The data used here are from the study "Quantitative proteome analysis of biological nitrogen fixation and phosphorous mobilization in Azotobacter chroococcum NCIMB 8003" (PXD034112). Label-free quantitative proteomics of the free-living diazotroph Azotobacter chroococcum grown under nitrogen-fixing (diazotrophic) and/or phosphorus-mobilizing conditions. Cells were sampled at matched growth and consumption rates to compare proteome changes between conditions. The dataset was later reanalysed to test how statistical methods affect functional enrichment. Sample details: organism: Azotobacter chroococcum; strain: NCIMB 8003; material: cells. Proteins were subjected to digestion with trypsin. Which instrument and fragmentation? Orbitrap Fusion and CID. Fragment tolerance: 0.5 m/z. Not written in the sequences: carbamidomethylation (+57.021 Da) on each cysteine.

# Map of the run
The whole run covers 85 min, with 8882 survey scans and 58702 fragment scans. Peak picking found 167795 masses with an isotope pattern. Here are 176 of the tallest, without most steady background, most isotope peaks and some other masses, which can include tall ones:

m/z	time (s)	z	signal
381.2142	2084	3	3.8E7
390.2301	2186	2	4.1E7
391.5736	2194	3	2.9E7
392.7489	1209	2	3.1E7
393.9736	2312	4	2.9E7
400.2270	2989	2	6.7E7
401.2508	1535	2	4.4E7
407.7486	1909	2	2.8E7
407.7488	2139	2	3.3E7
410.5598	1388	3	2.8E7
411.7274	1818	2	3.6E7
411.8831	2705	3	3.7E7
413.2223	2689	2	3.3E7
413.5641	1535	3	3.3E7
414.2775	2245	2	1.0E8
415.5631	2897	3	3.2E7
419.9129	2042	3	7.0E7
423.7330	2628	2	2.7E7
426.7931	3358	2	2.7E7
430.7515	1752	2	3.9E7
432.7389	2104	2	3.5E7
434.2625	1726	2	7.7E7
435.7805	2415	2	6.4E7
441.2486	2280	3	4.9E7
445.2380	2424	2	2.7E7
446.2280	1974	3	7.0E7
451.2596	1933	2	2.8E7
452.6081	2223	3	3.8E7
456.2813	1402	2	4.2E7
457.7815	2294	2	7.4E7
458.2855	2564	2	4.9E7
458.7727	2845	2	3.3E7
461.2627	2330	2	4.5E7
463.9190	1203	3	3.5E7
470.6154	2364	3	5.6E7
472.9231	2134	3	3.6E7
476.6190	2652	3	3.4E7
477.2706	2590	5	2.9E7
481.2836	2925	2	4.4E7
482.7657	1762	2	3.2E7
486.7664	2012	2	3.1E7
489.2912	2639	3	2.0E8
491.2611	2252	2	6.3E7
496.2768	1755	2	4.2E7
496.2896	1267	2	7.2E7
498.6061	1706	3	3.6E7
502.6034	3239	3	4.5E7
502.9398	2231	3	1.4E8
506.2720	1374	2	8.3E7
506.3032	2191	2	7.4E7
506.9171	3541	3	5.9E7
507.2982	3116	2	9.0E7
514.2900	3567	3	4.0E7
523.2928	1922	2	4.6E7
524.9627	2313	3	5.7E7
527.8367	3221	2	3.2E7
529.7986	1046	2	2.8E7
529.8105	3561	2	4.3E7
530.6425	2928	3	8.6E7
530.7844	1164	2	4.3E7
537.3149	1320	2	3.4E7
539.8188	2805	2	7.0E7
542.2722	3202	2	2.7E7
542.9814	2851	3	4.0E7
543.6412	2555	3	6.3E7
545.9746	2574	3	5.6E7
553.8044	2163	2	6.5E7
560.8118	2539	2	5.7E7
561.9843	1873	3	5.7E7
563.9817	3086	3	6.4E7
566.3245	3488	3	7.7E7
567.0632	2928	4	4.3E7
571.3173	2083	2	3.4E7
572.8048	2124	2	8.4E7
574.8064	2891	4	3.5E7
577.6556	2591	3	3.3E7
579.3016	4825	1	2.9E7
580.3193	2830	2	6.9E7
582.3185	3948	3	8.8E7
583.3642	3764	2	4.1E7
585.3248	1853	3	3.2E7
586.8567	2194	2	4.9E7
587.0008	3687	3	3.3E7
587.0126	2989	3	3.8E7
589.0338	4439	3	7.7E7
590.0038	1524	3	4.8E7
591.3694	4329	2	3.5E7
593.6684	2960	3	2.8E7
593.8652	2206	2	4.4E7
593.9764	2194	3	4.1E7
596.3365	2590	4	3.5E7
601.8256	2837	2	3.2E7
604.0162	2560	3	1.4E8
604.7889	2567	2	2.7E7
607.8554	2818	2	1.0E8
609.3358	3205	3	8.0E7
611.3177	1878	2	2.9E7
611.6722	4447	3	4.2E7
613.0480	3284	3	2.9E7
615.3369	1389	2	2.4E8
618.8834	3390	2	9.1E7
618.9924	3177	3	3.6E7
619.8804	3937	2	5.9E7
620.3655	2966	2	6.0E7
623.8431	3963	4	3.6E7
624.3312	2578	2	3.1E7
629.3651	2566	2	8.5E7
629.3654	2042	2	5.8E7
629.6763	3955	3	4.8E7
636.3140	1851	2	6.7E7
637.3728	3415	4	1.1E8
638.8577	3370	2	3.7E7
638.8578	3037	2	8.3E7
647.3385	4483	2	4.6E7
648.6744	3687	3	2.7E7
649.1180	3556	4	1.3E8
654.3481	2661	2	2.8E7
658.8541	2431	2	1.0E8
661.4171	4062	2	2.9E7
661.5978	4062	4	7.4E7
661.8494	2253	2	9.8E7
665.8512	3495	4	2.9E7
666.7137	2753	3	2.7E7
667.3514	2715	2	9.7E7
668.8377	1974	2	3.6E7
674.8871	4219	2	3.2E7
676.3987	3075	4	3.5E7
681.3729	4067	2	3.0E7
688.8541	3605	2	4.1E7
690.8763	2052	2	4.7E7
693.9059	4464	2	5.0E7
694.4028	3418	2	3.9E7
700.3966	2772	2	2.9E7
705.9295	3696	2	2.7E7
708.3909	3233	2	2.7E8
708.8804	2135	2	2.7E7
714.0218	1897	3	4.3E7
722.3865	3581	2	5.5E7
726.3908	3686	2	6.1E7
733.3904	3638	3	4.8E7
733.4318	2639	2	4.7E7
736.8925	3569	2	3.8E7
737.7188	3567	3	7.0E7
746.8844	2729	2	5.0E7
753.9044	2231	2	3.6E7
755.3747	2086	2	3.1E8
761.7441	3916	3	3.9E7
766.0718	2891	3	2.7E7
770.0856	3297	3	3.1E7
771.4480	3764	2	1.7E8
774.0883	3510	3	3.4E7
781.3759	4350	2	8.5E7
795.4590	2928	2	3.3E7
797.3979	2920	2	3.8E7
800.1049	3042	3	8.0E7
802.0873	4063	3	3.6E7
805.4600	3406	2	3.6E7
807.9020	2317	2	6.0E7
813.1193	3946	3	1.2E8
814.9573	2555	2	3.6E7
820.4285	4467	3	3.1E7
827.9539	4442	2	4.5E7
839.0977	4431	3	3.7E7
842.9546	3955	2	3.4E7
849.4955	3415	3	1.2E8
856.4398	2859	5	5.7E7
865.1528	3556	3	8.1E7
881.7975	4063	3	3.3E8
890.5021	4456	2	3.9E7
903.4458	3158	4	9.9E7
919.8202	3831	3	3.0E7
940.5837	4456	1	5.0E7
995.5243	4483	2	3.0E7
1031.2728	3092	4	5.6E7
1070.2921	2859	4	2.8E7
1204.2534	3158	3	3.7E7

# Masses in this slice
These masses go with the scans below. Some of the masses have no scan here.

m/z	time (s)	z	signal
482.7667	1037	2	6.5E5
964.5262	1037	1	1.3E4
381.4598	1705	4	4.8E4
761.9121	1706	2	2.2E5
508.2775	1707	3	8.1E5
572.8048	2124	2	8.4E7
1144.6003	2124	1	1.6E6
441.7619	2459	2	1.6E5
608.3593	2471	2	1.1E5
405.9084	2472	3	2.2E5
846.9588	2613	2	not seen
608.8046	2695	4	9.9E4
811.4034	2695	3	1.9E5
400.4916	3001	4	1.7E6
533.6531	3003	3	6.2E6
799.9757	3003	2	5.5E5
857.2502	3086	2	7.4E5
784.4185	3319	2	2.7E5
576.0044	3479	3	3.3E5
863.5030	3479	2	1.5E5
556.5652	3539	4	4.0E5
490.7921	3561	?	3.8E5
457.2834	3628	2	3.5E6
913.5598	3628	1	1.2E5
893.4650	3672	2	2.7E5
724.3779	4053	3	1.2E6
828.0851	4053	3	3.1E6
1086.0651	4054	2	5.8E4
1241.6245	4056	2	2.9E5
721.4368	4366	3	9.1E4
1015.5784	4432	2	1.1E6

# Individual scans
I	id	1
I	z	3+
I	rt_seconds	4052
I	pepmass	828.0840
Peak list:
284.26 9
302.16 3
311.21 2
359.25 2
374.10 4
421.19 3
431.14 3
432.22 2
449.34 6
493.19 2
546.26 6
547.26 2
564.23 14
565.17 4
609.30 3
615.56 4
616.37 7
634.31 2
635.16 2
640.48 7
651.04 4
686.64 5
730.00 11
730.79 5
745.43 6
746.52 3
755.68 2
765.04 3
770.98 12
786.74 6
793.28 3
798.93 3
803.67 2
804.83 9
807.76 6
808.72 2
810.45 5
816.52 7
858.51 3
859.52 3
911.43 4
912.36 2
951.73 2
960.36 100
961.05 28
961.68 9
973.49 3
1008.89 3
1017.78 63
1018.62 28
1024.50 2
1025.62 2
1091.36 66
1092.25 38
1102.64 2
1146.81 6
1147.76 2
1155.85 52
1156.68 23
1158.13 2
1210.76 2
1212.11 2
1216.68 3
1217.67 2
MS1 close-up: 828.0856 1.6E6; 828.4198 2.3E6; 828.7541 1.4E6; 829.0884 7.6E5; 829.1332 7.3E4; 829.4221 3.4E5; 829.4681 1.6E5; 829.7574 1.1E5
Fragment matches:
y3+ 359.25
y5+ 616.37
y6+ 745.43
y7+ 858.51
y8+ 973.49
y11++ 651.04
y12++ 686.64
y13++ 730.00
y14++ 786.74
y17++ 960.36
y18++ 1017.78
y19++ 1091.36
y20++ 1155.85
y20+++ 770.98
b3+ 302.16
b4+ 449.34
b5+ 564.23
b9+ 1024.50
b14++ 755.68
b3-H2O+ 284.26
b4-H2O+ 431.14
b5-H2O+ 546.26
y21+++ or b15-NH3++ 804.83
b5-H2O+ isotope 547.26
b5+ isotope 565.17
y6+ isotope 746.52
b9+ isotope 1025.62
Sequence: ATEFDPYSLSAAKQDLEQEALR (confidence 0.99)

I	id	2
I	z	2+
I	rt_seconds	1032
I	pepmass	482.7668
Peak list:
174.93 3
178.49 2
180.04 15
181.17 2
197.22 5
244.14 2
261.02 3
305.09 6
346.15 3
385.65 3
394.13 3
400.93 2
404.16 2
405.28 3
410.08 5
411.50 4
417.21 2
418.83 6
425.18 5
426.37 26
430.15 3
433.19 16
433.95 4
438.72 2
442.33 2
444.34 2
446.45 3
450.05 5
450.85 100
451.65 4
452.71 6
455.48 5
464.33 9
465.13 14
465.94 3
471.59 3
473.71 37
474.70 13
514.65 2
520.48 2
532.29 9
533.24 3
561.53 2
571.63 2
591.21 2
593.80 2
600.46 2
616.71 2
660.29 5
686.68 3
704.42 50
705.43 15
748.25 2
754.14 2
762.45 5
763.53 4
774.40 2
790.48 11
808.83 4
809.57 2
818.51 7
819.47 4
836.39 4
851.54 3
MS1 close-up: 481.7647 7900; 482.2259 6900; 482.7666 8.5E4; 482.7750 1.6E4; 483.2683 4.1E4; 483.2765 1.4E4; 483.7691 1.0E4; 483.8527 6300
Fragment matches:
y3+ 305.09
y4+ 404.16
y5+ 532.29
y7+ 704.42
y8++ 426.37
b2+ 261.02
b4+ 433.19
b6+ 660.29
b8+ 818.51
a8+ 790.48
parent-H2O++ 473.71
y7+ isotope 705.43
b8+ isotope 819.47
Sequence: LM[Oxidation]GDKVSAK (confidence 0.98)

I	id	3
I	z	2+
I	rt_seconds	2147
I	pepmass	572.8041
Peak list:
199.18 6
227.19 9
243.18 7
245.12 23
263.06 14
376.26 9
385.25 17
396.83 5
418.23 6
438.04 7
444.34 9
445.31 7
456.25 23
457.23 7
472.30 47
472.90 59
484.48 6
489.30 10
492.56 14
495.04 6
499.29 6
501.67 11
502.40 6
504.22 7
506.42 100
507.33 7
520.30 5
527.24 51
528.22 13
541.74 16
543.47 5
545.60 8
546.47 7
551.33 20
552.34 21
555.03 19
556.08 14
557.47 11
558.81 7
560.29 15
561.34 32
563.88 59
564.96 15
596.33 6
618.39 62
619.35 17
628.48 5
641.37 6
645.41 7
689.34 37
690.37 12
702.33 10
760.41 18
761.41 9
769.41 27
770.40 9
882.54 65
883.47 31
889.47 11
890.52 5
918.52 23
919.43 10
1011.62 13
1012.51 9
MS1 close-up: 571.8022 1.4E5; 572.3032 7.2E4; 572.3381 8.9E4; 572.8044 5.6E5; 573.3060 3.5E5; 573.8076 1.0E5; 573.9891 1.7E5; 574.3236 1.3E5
Fragment matches:
y2+ 263.06
y3+ 376.26
y4+ 504.22
y5+ 561.34
y6+ 618.39
y7+ 689.34
y8+ 760.41
y9+ 889.47
y10++ 501.67
b4+ 385.25
b5+ 456.25
b6+ 527.24
b8+ 641.37
b9+ 769.41
b10+ 882.54
b11+ 1011.62
b11++ 506.42
y2-H2O+ 245.12
a6+ 499.29
parent-H2O++ 563.88
b5+ isotope 457.23
b6+ isotope 528.22
y6+ isotope 619.35
y7+ isotope 690.37
y8+ isotope 761.41
b9+ isotope 770.40
b10+ isotope 883.47
y9+ isotope 890.52
b11+ isotope 1012.51
Sequence: AAIEAAGGKIED (confidence 0.99)

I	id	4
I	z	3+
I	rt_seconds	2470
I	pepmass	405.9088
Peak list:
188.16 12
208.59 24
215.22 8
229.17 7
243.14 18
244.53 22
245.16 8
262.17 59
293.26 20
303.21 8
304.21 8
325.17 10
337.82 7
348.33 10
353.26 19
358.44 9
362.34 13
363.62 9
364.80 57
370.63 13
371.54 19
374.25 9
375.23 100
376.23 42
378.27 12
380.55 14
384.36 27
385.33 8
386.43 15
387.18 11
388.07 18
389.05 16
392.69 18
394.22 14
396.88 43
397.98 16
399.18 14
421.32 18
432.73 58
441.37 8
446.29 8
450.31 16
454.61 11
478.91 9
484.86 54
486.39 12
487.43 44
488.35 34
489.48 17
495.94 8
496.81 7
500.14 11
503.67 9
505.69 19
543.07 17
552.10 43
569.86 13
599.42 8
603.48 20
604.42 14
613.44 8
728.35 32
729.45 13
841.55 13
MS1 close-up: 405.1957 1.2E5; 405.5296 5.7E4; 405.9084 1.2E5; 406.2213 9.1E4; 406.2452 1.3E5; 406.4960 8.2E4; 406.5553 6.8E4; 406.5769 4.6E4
Fragment matches:
y2+ 262.17
y3+ 375.23
y3++ 188.16
y4+ 488.35
y8++ 487.43
y9++ 552.10
b2+ 243.14
b5+ 613.44
b6+ 728.35
b6++ 364.80
b7+ 841.55
b7++ 421.32
b3-H2O+ 353.26
a2+ 215.22
b6+ isotope 729.45
Sequence: LEKEIDIISR (confidence 0.99)

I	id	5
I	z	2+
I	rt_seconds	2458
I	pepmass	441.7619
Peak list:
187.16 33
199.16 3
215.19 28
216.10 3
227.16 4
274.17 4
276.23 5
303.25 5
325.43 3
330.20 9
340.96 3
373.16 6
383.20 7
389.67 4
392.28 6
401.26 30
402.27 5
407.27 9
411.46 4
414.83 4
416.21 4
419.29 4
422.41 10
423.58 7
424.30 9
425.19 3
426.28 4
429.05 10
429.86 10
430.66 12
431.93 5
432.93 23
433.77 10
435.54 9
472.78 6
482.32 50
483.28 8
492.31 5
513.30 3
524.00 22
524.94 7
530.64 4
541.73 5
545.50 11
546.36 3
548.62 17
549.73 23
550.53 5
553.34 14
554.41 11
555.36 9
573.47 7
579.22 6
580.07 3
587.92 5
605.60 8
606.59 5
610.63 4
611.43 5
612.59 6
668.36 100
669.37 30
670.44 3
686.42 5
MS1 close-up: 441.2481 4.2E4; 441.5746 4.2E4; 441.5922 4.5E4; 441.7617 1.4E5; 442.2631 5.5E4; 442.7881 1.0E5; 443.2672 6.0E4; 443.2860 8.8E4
Fragment matches:
y4+ 482.32
y5+ 553.34
y6+ 668.36
b2+ 215.19
b3+ 330.20
b4+ 401.26
b6+ 611.43
b4-H2O+ 383.20
a2+ 187.16
parent-H2O++ 432.93
b4+ isotope 402.27
y4+ isotope 483.28
y6+ isotope 669.37
Sequence: TLDAPLPR (confidence 0.95)

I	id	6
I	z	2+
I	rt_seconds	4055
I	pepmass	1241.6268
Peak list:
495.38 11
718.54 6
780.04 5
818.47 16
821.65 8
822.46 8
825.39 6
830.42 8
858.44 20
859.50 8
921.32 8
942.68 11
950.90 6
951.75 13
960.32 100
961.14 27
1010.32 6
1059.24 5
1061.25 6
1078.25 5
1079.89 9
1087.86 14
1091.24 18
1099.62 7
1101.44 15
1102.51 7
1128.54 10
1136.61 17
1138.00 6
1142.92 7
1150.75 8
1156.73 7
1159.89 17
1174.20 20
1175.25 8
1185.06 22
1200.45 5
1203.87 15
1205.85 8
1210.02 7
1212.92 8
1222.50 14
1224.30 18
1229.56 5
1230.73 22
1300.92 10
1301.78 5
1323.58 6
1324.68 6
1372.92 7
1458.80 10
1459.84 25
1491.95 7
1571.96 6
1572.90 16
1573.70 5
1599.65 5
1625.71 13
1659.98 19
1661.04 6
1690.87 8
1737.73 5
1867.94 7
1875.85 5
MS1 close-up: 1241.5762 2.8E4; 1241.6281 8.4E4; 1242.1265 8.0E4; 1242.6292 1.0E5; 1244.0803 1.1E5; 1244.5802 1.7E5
The same neutral mass as scan 1, at another charge and at about the same time. Recurring here: scan 1's y7+, y17++ and y19++.
Fragment matches:
y7+ 858.44
y9+ 1101.44
y10+ 1229.56
y11+ 1300.92
y13+ 1458.80
y14+ 1571.96
y17++ 960.32
y19++ 1091.24
b16+ 1737.73
y7+ isotope 859.50
y9+ isotope 1102.51
y11+ isotope 1301.78
Sequence: ATEFDPYSLSAAKQDLEQEALR (confidence 0.99)

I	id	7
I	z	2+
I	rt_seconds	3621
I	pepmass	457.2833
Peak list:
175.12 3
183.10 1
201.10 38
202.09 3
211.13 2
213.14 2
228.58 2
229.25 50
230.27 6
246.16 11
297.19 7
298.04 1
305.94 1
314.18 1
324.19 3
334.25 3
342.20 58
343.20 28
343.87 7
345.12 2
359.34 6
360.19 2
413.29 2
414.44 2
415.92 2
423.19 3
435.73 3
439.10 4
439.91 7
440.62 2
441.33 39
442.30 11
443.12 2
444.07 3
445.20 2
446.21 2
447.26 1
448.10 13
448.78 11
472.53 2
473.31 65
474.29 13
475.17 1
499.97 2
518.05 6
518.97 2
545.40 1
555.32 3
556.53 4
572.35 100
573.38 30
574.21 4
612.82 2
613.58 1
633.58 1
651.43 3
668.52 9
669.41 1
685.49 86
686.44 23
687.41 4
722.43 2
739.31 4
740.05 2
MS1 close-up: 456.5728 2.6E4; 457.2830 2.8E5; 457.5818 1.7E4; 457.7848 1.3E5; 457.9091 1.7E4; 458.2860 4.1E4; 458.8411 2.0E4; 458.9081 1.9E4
Fragment matches:
y1+ 175.12
y2+ 246.16
y3+ 359.34
y4+ 473.31
y5+ 572.35
y6+ 685.49
b2+ 229.25
b3+ 342.20
b4+ 441.33
b6+ 668.52
b3-H2O+ 324.19
b6-NH3+ 651.43
b7-NH3+ 722.43
a2+ 201.10
parent-H2O++ 448.10
y3+ isotope 360.19
b4+ isotope 442.30
y4+ isotope 474.29
y5+ isotope 573.38
b6+ isotope 669.41
y6+ isotope 686.44
Sequence: DLLVNLAR (confidence 0.99)

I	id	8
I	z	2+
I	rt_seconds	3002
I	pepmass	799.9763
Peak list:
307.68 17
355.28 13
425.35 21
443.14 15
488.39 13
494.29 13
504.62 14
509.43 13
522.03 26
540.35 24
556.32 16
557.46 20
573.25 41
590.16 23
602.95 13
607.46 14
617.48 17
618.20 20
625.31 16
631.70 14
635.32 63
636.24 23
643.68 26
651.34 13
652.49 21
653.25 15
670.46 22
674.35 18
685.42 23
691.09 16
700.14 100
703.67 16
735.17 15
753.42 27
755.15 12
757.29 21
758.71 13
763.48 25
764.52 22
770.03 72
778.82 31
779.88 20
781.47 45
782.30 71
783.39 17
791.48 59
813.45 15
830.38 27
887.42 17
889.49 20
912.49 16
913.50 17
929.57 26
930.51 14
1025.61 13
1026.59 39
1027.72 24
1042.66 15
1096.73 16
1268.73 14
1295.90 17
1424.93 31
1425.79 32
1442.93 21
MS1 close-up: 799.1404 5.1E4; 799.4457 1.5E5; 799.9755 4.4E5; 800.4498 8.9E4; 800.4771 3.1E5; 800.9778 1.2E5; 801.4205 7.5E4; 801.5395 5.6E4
Fragment matches:
y4+ 573.25
y6+ 830.38
y7+ 929.57
y8+ 1042.66
y8++ 522.03
y11++ 643.68
y12++ 700.14
b7+ 670.46
b10+ 1026.59
b12+ 1295.90
b13+ 1424.93
y4-NH3+ 556.32
y5-NH3+ 685.42
y6-NH3+ 813.45
y7-NH3+ 912.49
y8-NH3+ 1025.61
y9-NH3+ 1096.73
y11-NH3+ 1268.73
b7-H2O+ 652.49
b6+ or y9++ 557.46
y7+ isotope 930.51
b10+ isotope 1027.72
b13+ isotope 1425.79
Sequence: AEITAALVKELRER (confidence 0.99)

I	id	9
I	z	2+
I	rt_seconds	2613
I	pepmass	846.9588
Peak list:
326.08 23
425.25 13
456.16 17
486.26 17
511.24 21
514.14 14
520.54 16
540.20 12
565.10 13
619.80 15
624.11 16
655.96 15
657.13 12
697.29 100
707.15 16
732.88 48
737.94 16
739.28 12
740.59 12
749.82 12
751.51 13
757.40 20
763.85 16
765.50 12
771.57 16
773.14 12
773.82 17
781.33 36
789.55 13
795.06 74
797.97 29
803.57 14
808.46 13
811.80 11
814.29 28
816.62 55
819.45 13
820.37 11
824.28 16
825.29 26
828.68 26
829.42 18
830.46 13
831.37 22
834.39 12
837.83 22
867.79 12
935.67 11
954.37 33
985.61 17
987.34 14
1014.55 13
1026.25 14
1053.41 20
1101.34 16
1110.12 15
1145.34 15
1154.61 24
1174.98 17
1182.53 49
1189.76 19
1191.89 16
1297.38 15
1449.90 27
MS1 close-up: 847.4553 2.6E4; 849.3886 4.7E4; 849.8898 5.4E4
Fragment matches:
y5+ 511.24
y7+ 739.28
y12+ 1154.61
y16++ 732.88
b8+ 697.29
b11+ 954.37
b12+ 1053.41
b13+ 1182.53
parent-H2O++ 837.83
Sequence: VEAPAAASEGAVEPVAPK (confidence 0.90)

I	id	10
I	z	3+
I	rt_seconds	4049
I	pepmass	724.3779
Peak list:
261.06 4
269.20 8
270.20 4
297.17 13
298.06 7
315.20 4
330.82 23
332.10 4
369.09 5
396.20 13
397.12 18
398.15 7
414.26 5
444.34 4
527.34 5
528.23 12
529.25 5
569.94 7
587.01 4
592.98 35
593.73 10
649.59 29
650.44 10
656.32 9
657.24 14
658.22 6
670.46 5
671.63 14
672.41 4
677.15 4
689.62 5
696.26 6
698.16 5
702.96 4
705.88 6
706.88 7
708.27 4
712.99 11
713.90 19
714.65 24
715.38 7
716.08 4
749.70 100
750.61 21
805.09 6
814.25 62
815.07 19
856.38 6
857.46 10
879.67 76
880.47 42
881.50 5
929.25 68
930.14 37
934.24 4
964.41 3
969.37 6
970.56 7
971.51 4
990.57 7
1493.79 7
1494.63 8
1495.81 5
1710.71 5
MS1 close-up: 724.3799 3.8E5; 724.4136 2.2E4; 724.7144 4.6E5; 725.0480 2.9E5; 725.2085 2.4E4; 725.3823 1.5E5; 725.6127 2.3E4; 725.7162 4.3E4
Fragment matches:
y3+ 444.34
y5++ 330.82
y10++ 592.98
y11++ 649.59
y12++ 713.90
y13++ 749.70
y14++ 814.25
y15++ 879.67
y16++ 929.25
b2+ 315.20
b3+ 414.26
y14-H2O++ 805.09
b2-H2O+ 297.17
b3-H2O+ 396.20
b3-NH3+ 397.12
b4-H2O+ 527.34
b4-NH3+ 528.23
b5-H2O+ 656.32
b5-NH3+ 657.24
b7-H2O+ 856.38
b7-NH3+ 857.46
b8-H2O+ 969.37
b8-NH3+ 970.56
b13-H2O+ 1493.79
b3-NH3+ isotope 398.15
b4-NH3+ isotope 529.25
b5-NH3+ isotope 658.22
b8-NH3+ isotope 971.51
Sequence: QWVMEAELPAQLDTDIRR (confidence 0.99)

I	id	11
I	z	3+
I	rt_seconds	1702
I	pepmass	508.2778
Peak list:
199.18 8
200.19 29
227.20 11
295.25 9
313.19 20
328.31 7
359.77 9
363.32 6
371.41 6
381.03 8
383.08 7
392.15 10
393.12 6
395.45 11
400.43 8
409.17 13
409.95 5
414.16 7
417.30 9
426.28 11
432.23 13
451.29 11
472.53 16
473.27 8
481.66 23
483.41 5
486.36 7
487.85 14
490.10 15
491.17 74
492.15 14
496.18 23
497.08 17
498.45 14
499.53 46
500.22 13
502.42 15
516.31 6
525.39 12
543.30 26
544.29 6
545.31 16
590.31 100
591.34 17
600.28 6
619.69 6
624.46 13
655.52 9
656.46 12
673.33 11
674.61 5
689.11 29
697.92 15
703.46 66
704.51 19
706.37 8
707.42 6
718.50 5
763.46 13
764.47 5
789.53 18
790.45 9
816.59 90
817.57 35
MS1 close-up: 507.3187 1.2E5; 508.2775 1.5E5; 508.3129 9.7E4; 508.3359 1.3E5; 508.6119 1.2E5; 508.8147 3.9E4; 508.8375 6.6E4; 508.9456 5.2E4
Fragment matches:
y3+ 432.23
y4+ 545.31
y5+ 673.33
y6++ 381.03
y7++ 409.17
y8++ 491.17
y11++ 655.52
b5+ 543.30
b6+ 706.37
b7+ 763.46
b11++ 624.46
b12++ 689.11
parent-H2O+++ 502.42
b5+ isotope 544.29
b7+ isotope 764.47
Sequence: GRLSEYGSQLREK (confidence 0.99)

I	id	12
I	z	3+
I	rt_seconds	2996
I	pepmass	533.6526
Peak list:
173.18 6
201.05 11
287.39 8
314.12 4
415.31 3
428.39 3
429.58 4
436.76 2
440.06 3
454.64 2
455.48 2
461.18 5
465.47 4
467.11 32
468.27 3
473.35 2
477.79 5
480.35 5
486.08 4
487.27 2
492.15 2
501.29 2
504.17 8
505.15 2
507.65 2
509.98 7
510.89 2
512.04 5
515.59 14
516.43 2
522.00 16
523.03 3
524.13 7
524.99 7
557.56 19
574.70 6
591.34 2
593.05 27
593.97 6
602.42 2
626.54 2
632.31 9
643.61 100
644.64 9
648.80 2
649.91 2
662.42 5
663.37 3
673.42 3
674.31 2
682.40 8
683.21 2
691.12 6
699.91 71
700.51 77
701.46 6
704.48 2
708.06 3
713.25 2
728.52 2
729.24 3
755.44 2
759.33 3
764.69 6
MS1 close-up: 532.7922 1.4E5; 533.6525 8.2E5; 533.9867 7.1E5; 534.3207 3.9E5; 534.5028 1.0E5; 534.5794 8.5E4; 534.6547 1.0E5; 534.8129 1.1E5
Same neutral mass as scan 8, in a different charge state and at about the same time. Shared peaks include that scan's y8++, y11++ and y12++.
Fragment matches:
y8++ 522.00
y9++ 557.56
y10++ 593.05
y11++ 643.61
y12++ 699.91
y12+++ 467.11
b2+ 201.05
b3+ 314.12
b4+ 415.31
Sequence: AEITAALVKELRER (confidence 0.99)

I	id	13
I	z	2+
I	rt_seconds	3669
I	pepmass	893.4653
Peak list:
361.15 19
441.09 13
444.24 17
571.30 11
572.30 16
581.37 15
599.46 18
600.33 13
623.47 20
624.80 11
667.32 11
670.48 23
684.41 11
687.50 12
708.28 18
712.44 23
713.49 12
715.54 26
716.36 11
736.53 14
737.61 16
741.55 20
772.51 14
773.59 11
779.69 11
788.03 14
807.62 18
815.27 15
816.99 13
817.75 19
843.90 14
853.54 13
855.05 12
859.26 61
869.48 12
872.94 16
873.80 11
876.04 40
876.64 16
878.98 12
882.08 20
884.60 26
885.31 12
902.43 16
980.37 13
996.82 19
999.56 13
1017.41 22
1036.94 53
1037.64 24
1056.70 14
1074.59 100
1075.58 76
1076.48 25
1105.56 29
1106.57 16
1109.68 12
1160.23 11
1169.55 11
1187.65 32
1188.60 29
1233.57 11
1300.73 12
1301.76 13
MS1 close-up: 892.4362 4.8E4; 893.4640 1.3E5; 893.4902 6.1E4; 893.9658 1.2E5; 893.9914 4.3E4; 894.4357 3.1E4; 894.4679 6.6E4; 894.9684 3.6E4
Fragment matches:
y4+ 444.24
y6+ 572.30
y7+ 687.50
y9+ 902.43
y10+ 1017.41
y11+ 1074.59
y12+ 1187.65
y13+ 1300.73
y16++ 772.51
b6+ 599.46
b7+ 712.44
y7-NH3+ 670.48
y10-H2O+ 999.56
b6-H2O+ 581.37
a6+ 571.30
a7+ 684.41
a8+ 741.55
b7+ isotope 713.49
y11+ isotope 1075.58
y12+ isotope 1188.60
Sequence: LEDGALLGDNTDGAGLVR (confidence 0.99)

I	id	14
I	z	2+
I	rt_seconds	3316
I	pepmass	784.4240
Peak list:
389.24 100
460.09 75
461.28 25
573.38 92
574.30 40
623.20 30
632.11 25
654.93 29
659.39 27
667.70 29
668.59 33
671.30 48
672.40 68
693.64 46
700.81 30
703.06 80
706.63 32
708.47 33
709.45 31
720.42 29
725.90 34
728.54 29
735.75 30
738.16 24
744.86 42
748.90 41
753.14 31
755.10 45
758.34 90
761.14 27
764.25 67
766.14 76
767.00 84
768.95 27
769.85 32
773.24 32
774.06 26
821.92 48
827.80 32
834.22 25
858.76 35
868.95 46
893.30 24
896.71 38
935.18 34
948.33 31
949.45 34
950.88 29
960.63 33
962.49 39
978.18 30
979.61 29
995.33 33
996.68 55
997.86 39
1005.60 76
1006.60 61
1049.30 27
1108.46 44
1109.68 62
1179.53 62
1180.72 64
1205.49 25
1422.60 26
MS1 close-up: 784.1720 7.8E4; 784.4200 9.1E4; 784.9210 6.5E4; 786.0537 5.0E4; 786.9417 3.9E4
Fragment matches:
y3+ 389.24
y5+ 573.38
y6+ 672.40
y9+ 1005.60
y12++ 667.70
y13++ 748.90
b11+ 1179.53
y5+ isotope 574.30
y9+ isotope 1006.60
Sequence: AYQAEGYLVLANQK (confidence 0.85)

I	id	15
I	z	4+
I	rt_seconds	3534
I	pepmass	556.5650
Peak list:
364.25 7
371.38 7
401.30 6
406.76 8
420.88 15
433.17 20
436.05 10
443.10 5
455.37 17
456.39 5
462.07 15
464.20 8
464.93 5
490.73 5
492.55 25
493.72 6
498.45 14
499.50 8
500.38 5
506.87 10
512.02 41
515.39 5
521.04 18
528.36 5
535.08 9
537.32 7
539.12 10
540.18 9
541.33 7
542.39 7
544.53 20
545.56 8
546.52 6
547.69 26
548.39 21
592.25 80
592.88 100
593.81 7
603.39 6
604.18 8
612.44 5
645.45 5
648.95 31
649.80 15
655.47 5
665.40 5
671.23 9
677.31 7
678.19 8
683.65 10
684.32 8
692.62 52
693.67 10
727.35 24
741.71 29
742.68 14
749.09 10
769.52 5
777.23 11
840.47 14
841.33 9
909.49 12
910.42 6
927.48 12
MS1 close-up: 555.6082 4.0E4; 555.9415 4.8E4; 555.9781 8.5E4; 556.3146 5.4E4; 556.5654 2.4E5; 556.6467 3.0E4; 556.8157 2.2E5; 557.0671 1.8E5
Fragment matches:
y3+ 401.30
y8++ 492.55
y10++ 592.25
y11++ 648.95
y11+++ 433.17
y12++ 692.62
y13++ 749.09
y17+++ 671.23
b6+ 727.35
b7+ 840.47
b7++ 420.88
b8+ 927.48
b8++ 464.20
b9++ 521.04
b8-H2O+ 909.49
b9-H2O++ 512.02
b7+ isotope 841.33
Sequence: VIRNDELSIAEIEALRPER (confidence 0.99)

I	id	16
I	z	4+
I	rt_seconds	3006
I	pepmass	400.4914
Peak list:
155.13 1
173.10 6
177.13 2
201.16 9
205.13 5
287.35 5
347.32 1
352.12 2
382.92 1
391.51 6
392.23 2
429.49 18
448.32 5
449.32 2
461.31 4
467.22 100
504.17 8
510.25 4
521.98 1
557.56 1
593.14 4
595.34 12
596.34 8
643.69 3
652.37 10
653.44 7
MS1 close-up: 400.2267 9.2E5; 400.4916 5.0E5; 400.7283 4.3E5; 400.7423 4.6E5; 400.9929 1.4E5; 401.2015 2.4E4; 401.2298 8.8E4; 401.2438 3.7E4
Same neutral mass as scan 12, in a different charge state and at about the same time. The peaks in common include scan 12's b2+, y10++, y11++ and y12+++.
Fragment matches:
y10++ 593.14
y11++ 643.69
y11+++ 429.49
y12+++ 467.22
y13+++ 510.25
b2+ 201.16
y13-H2O+++ 504.17
b7-H2O+ 652.37
a2+ 173.10
Sequence: AEITAALVKELRER (confidence 0.99)

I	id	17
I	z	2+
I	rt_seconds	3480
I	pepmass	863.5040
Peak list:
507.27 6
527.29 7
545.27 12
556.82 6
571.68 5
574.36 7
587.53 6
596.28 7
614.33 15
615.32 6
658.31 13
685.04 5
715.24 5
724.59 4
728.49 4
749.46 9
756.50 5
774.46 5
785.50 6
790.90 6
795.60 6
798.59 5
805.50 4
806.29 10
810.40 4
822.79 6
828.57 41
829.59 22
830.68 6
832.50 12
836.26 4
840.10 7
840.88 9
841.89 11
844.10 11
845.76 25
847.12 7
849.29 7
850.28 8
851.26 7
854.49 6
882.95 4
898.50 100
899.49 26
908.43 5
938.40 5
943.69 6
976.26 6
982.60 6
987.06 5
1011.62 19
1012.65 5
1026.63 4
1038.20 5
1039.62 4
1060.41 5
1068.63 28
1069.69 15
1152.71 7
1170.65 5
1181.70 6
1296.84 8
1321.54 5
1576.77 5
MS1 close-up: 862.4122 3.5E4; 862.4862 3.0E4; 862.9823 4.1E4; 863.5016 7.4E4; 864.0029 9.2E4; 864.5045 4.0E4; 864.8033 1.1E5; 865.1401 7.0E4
Fragment matches:
y6+ 574.36
y10+ 898.50
y11+ 1011.62
y12+ 1068.63
y14+ 1296.84
y16++ 756.50
b5+ 545.27
b6+ 658.31
b8+ 828.57
b10+ 982.60
b11+ 1039.62
b12+ 1152.71
b5-H2O+ 527.29
parent-H2O++ 854.49
b8+ isotope 829.59
y10+ isotope 899.49
y11+ isotope 1012.65
y12+ isotope 1069.69
Sequence: TLSKDIGIPGGLGELGAK (confidence 0.99)

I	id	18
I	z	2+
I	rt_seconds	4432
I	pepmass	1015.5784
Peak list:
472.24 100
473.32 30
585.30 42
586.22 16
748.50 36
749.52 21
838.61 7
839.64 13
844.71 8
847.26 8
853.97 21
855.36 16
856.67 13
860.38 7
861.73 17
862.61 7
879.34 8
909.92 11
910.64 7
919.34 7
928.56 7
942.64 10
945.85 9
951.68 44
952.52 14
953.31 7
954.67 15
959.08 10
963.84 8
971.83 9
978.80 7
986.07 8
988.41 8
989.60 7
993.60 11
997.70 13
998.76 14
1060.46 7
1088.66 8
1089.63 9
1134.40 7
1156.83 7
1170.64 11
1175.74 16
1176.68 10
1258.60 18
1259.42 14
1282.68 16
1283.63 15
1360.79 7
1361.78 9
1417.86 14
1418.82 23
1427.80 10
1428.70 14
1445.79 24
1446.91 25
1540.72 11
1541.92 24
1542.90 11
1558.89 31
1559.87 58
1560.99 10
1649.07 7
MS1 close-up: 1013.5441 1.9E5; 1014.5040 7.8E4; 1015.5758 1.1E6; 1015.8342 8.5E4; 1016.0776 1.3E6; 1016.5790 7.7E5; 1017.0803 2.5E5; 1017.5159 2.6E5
Fragment matches:
y4+ 472.24
y5+ 585.30
y6+ 748.50
y7+ 861.73
y9+ 1088.66
y10+ 1175.74
y12+ 1360.79
y13+ 1417.86
y16++ 860.38
b9+ 855.36
b10+ 942.64
b13+ 1282.68
b14+ 1445.79
b15+ 1558.89
y7-NH3+ 844.71
b9-NH3+ 838.61
b14-H2O+ 1427.80
b14-NH3+ 1428.70
b15-H2O+ 1540.72
b15-NH3+ 1541.92
y4+ isotope 473.32
y5+ isotope 586.22
y6+ isotope 749.52
y7+ isotope 862.61
y10+ isotope 1176.68
b13+ isotope 1283.63
b14+ isotope 1446.91
b15-NH3+ isotope 1542.90
Sequence: VLVATEGGQSNLLYLPLDK (confidence 0.99)

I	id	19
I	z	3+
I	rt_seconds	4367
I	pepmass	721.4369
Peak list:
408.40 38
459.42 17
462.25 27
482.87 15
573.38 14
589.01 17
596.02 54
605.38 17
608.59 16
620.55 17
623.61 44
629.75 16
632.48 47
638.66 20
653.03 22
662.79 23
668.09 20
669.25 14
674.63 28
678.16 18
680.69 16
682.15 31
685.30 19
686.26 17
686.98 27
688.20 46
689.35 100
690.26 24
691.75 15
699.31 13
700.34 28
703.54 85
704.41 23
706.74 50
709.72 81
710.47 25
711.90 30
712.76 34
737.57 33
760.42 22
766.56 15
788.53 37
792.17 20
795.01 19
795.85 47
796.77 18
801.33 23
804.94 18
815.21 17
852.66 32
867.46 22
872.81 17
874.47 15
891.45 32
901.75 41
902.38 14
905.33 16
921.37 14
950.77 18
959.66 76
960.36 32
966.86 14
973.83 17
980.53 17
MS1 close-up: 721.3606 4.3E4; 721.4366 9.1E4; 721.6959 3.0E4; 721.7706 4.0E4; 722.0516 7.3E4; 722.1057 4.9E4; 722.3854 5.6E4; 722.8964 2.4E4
Fragment matches:
y4+ 462.25
y6+ 632.48
y7+ 689.35
y8+ 788.53
b9+ 867.46
b10+ 980.53
b12++ 596.02
b14++ 688.20
b15++ 737.57
b19++ 901.75
y7+ isotope 690.26
Sequence: VLAGELAGRLPIIAVGGITEGR (confidence 0.45)

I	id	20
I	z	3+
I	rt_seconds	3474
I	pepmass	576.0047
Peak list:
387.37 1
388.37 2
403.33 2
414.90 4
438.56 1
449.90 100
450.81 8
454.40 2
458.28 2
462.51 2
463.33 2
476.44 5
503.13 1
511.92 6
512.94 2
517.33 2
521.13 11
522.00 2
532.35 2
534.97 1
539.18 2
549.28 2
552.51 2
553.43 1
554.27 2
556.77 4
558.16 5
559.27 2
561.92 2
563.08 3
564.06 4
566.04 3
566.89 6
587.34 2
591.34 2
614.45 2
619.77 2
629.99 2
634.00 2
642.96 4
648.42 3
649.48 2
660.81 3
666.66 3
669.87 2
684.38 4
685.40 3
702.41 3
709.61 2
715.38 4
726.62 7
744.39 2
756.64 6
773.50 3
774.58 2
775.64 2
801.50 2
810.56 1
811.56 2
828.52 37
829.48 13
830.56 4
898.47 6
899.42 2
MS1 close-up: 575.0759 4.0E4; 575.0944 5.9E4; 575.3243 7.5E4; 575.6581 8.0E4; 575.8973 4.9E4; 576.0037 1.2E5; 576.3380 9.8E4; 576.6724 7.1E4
Fragment matches:
y4+ 388.37
y9+ 801.50
y10+ 898.47
y10++ 449.90
y13++ 591.34
b7+ 715.38
b8+ 828.52
b14++ 669.87
b8+ isotope 829.48
y10+ isotope 899.42
Sequence: TLSKDIGIPGGLGELGAK (confidence 0.99)

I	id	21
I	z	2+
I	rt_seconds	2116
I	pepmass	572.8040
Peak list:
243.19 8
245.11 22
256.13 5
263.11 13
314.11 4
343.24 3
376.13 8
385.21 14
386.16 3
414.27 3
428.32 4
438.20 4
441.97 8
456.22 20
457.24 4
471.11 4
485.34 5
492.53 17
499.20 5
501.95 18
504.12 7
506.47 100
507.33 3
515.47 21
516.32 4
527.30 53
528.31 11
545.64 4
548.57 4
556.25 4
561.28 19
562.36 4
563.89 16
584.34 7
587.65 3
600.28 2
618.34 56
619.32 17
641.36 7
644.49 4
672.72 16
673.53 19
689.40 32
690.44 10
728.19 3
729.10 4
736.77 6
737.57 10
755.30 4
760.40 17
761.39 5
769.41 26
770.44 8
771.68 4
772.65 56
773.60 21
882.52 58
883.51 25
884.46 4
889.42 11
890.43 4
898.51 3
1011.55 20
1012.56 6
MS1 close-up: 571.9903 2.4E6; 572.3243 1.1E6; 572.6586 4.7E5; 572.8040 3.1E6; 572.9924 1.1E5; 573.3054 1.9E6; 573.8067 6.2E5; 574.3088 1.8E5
Same precursor as scan 3. Recurring here: scan 3's y3+, y4+, y5+, y6+, y7+, y8+, y9+ and y10++.
Fragment matches:
y2+ 263.11
y3+ 376.13
y4+ 504.12
y5+ 561.28
y6+ 618.34
y7+ 689.40
y8+ 760.40
y9+ 889.42
y10++ 501.95
b3+ 256.13
b4+ 385.21
b5+ 456.22
b6+ 527.30
b7+ 584.34
b8+ 641.36
b9+ 769.41
b10+ 882.52
b11+ 1011.55
b11++ 506.47
y2-H2O+ 245.11
y6-H2O+ 600.28
b5-H2O+ 438.20
a5+ 428.32
parent-H2O++ 563.89
b4+ isotope 386.16
b5+ isotope 457.24
b6+ isotope 528.31
y5+ isotope 562.36
y6+ isotope 619.32
y7+ isotope 690.44
y8+ isotope 761.39
b9+ isotope 770.44
b10+ isotope 883.51
y9+ isotope 890.43
b11+ isotope 1012.56
Sequence: AAIEAAGGKIED (confidence 0.99)

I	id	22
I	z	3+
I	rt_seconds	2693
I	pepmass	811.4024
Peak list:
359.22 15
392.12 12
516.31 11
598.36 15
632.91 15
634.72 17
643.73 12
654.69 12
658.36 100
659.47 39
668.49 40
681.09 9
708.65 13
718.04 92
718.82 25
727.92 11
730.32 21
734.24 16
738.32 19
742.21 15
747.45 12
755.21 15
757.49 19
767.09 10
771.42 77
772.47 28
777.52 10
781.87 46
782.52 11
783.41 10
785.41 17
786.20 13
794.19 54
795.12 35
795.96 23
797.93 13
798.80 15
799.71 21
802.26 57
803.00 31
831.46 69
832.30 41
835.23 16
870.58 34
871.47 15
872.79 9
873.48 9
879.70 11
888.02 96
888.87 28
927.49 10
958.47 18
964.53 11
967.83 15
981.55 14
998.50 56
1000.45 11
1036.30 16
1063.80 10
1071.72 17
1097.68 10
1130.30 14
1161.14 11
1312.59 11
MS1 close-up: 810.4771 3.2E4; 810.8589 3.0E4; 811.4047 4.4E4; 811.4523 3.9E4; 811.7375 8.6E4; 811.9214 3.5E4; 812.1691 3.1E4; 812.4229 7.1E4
Fragment matches:
y6+ 658.36
y7+ 771.42
y8+ 870.58
y9+ 998.50
y10+ 1097.68
y15++ 785.41
b12++ 632.91
b13++ 668.49
b14++ 718.04
b15++ 781.87
b16++ 831.46
b17++ 888.02
y9-NH3+ 981.55
b18-H2O++ 927.49
y20++ or b20++ 1036.30
y6+ isotope 659.47
y7+ isotope 772.47
y8+ isotope 871.47
Sequence: SHHSAPSCAEEAAVQVIPVTDAR (confidence 0.90)

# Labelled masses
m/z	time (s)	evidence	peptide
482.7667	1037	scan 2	LM[Oxidation]GDKVSAK
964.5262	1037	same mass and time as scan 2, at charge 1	LM[Oxidation]GDKVSAK
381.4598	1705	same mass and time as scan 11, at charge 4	GRLSEYGSQLREK
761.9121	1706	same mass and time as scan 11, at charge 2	GRLSEYGSQLREK
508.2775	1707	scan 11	GRLSEYGSQLREK
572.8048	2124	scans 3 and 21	AAIEAAGGKIED
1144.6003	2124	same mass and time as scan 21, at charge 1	AAIEAAGGKIED
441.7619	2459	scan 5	TLDAPLPR
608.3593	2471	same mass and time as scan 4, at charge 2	LEKEIDIISR
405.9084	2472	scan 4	LEKEIDIISR
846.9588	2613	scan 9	VEAPAAASEGAVEPVAPK
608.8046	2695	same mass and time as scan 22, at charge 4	SHHSAPSCAEEAAVQVIPVTDAR
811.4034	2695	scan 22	SHHSAPSCAEEAAVQVIPVTDAR
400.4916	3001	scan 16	AEITAALVKELRER
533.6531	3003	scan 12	AEITAALVKELRER
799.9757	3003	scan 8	AEITAALVKELRER
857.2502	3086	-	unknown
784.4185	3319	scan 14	AYQAEGYLVLANQK
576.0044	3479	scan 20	TLSKDIGIPGGLGELGAK
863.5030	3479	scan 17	TLSKDIGIPGGLGELGAK
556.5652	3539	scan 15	VIRNDELSIAEIEALRPER
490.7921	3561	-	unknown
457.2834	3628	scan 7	DLLVNLAR
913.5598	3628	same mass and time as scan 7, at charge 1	DLLVNLAR
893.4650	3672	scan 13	LEDGALLGDNTDGAGLVR
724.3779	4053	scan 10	QWVMEAELPAQLDTDIRR
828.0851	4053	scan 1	ATEFDPYSLSAAKQDLEQEALR
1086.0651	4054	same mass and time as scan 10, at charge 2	QWVMEAELPAQLDTDIRR
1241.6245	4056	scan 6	ATEFDPYSLSAAKQDLEQEALR
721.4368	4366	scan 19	VLAGELAGRLPIIAVGGITEGR (only a guess)
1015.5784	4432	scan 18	VLVATEGGQSNLLYLPLDK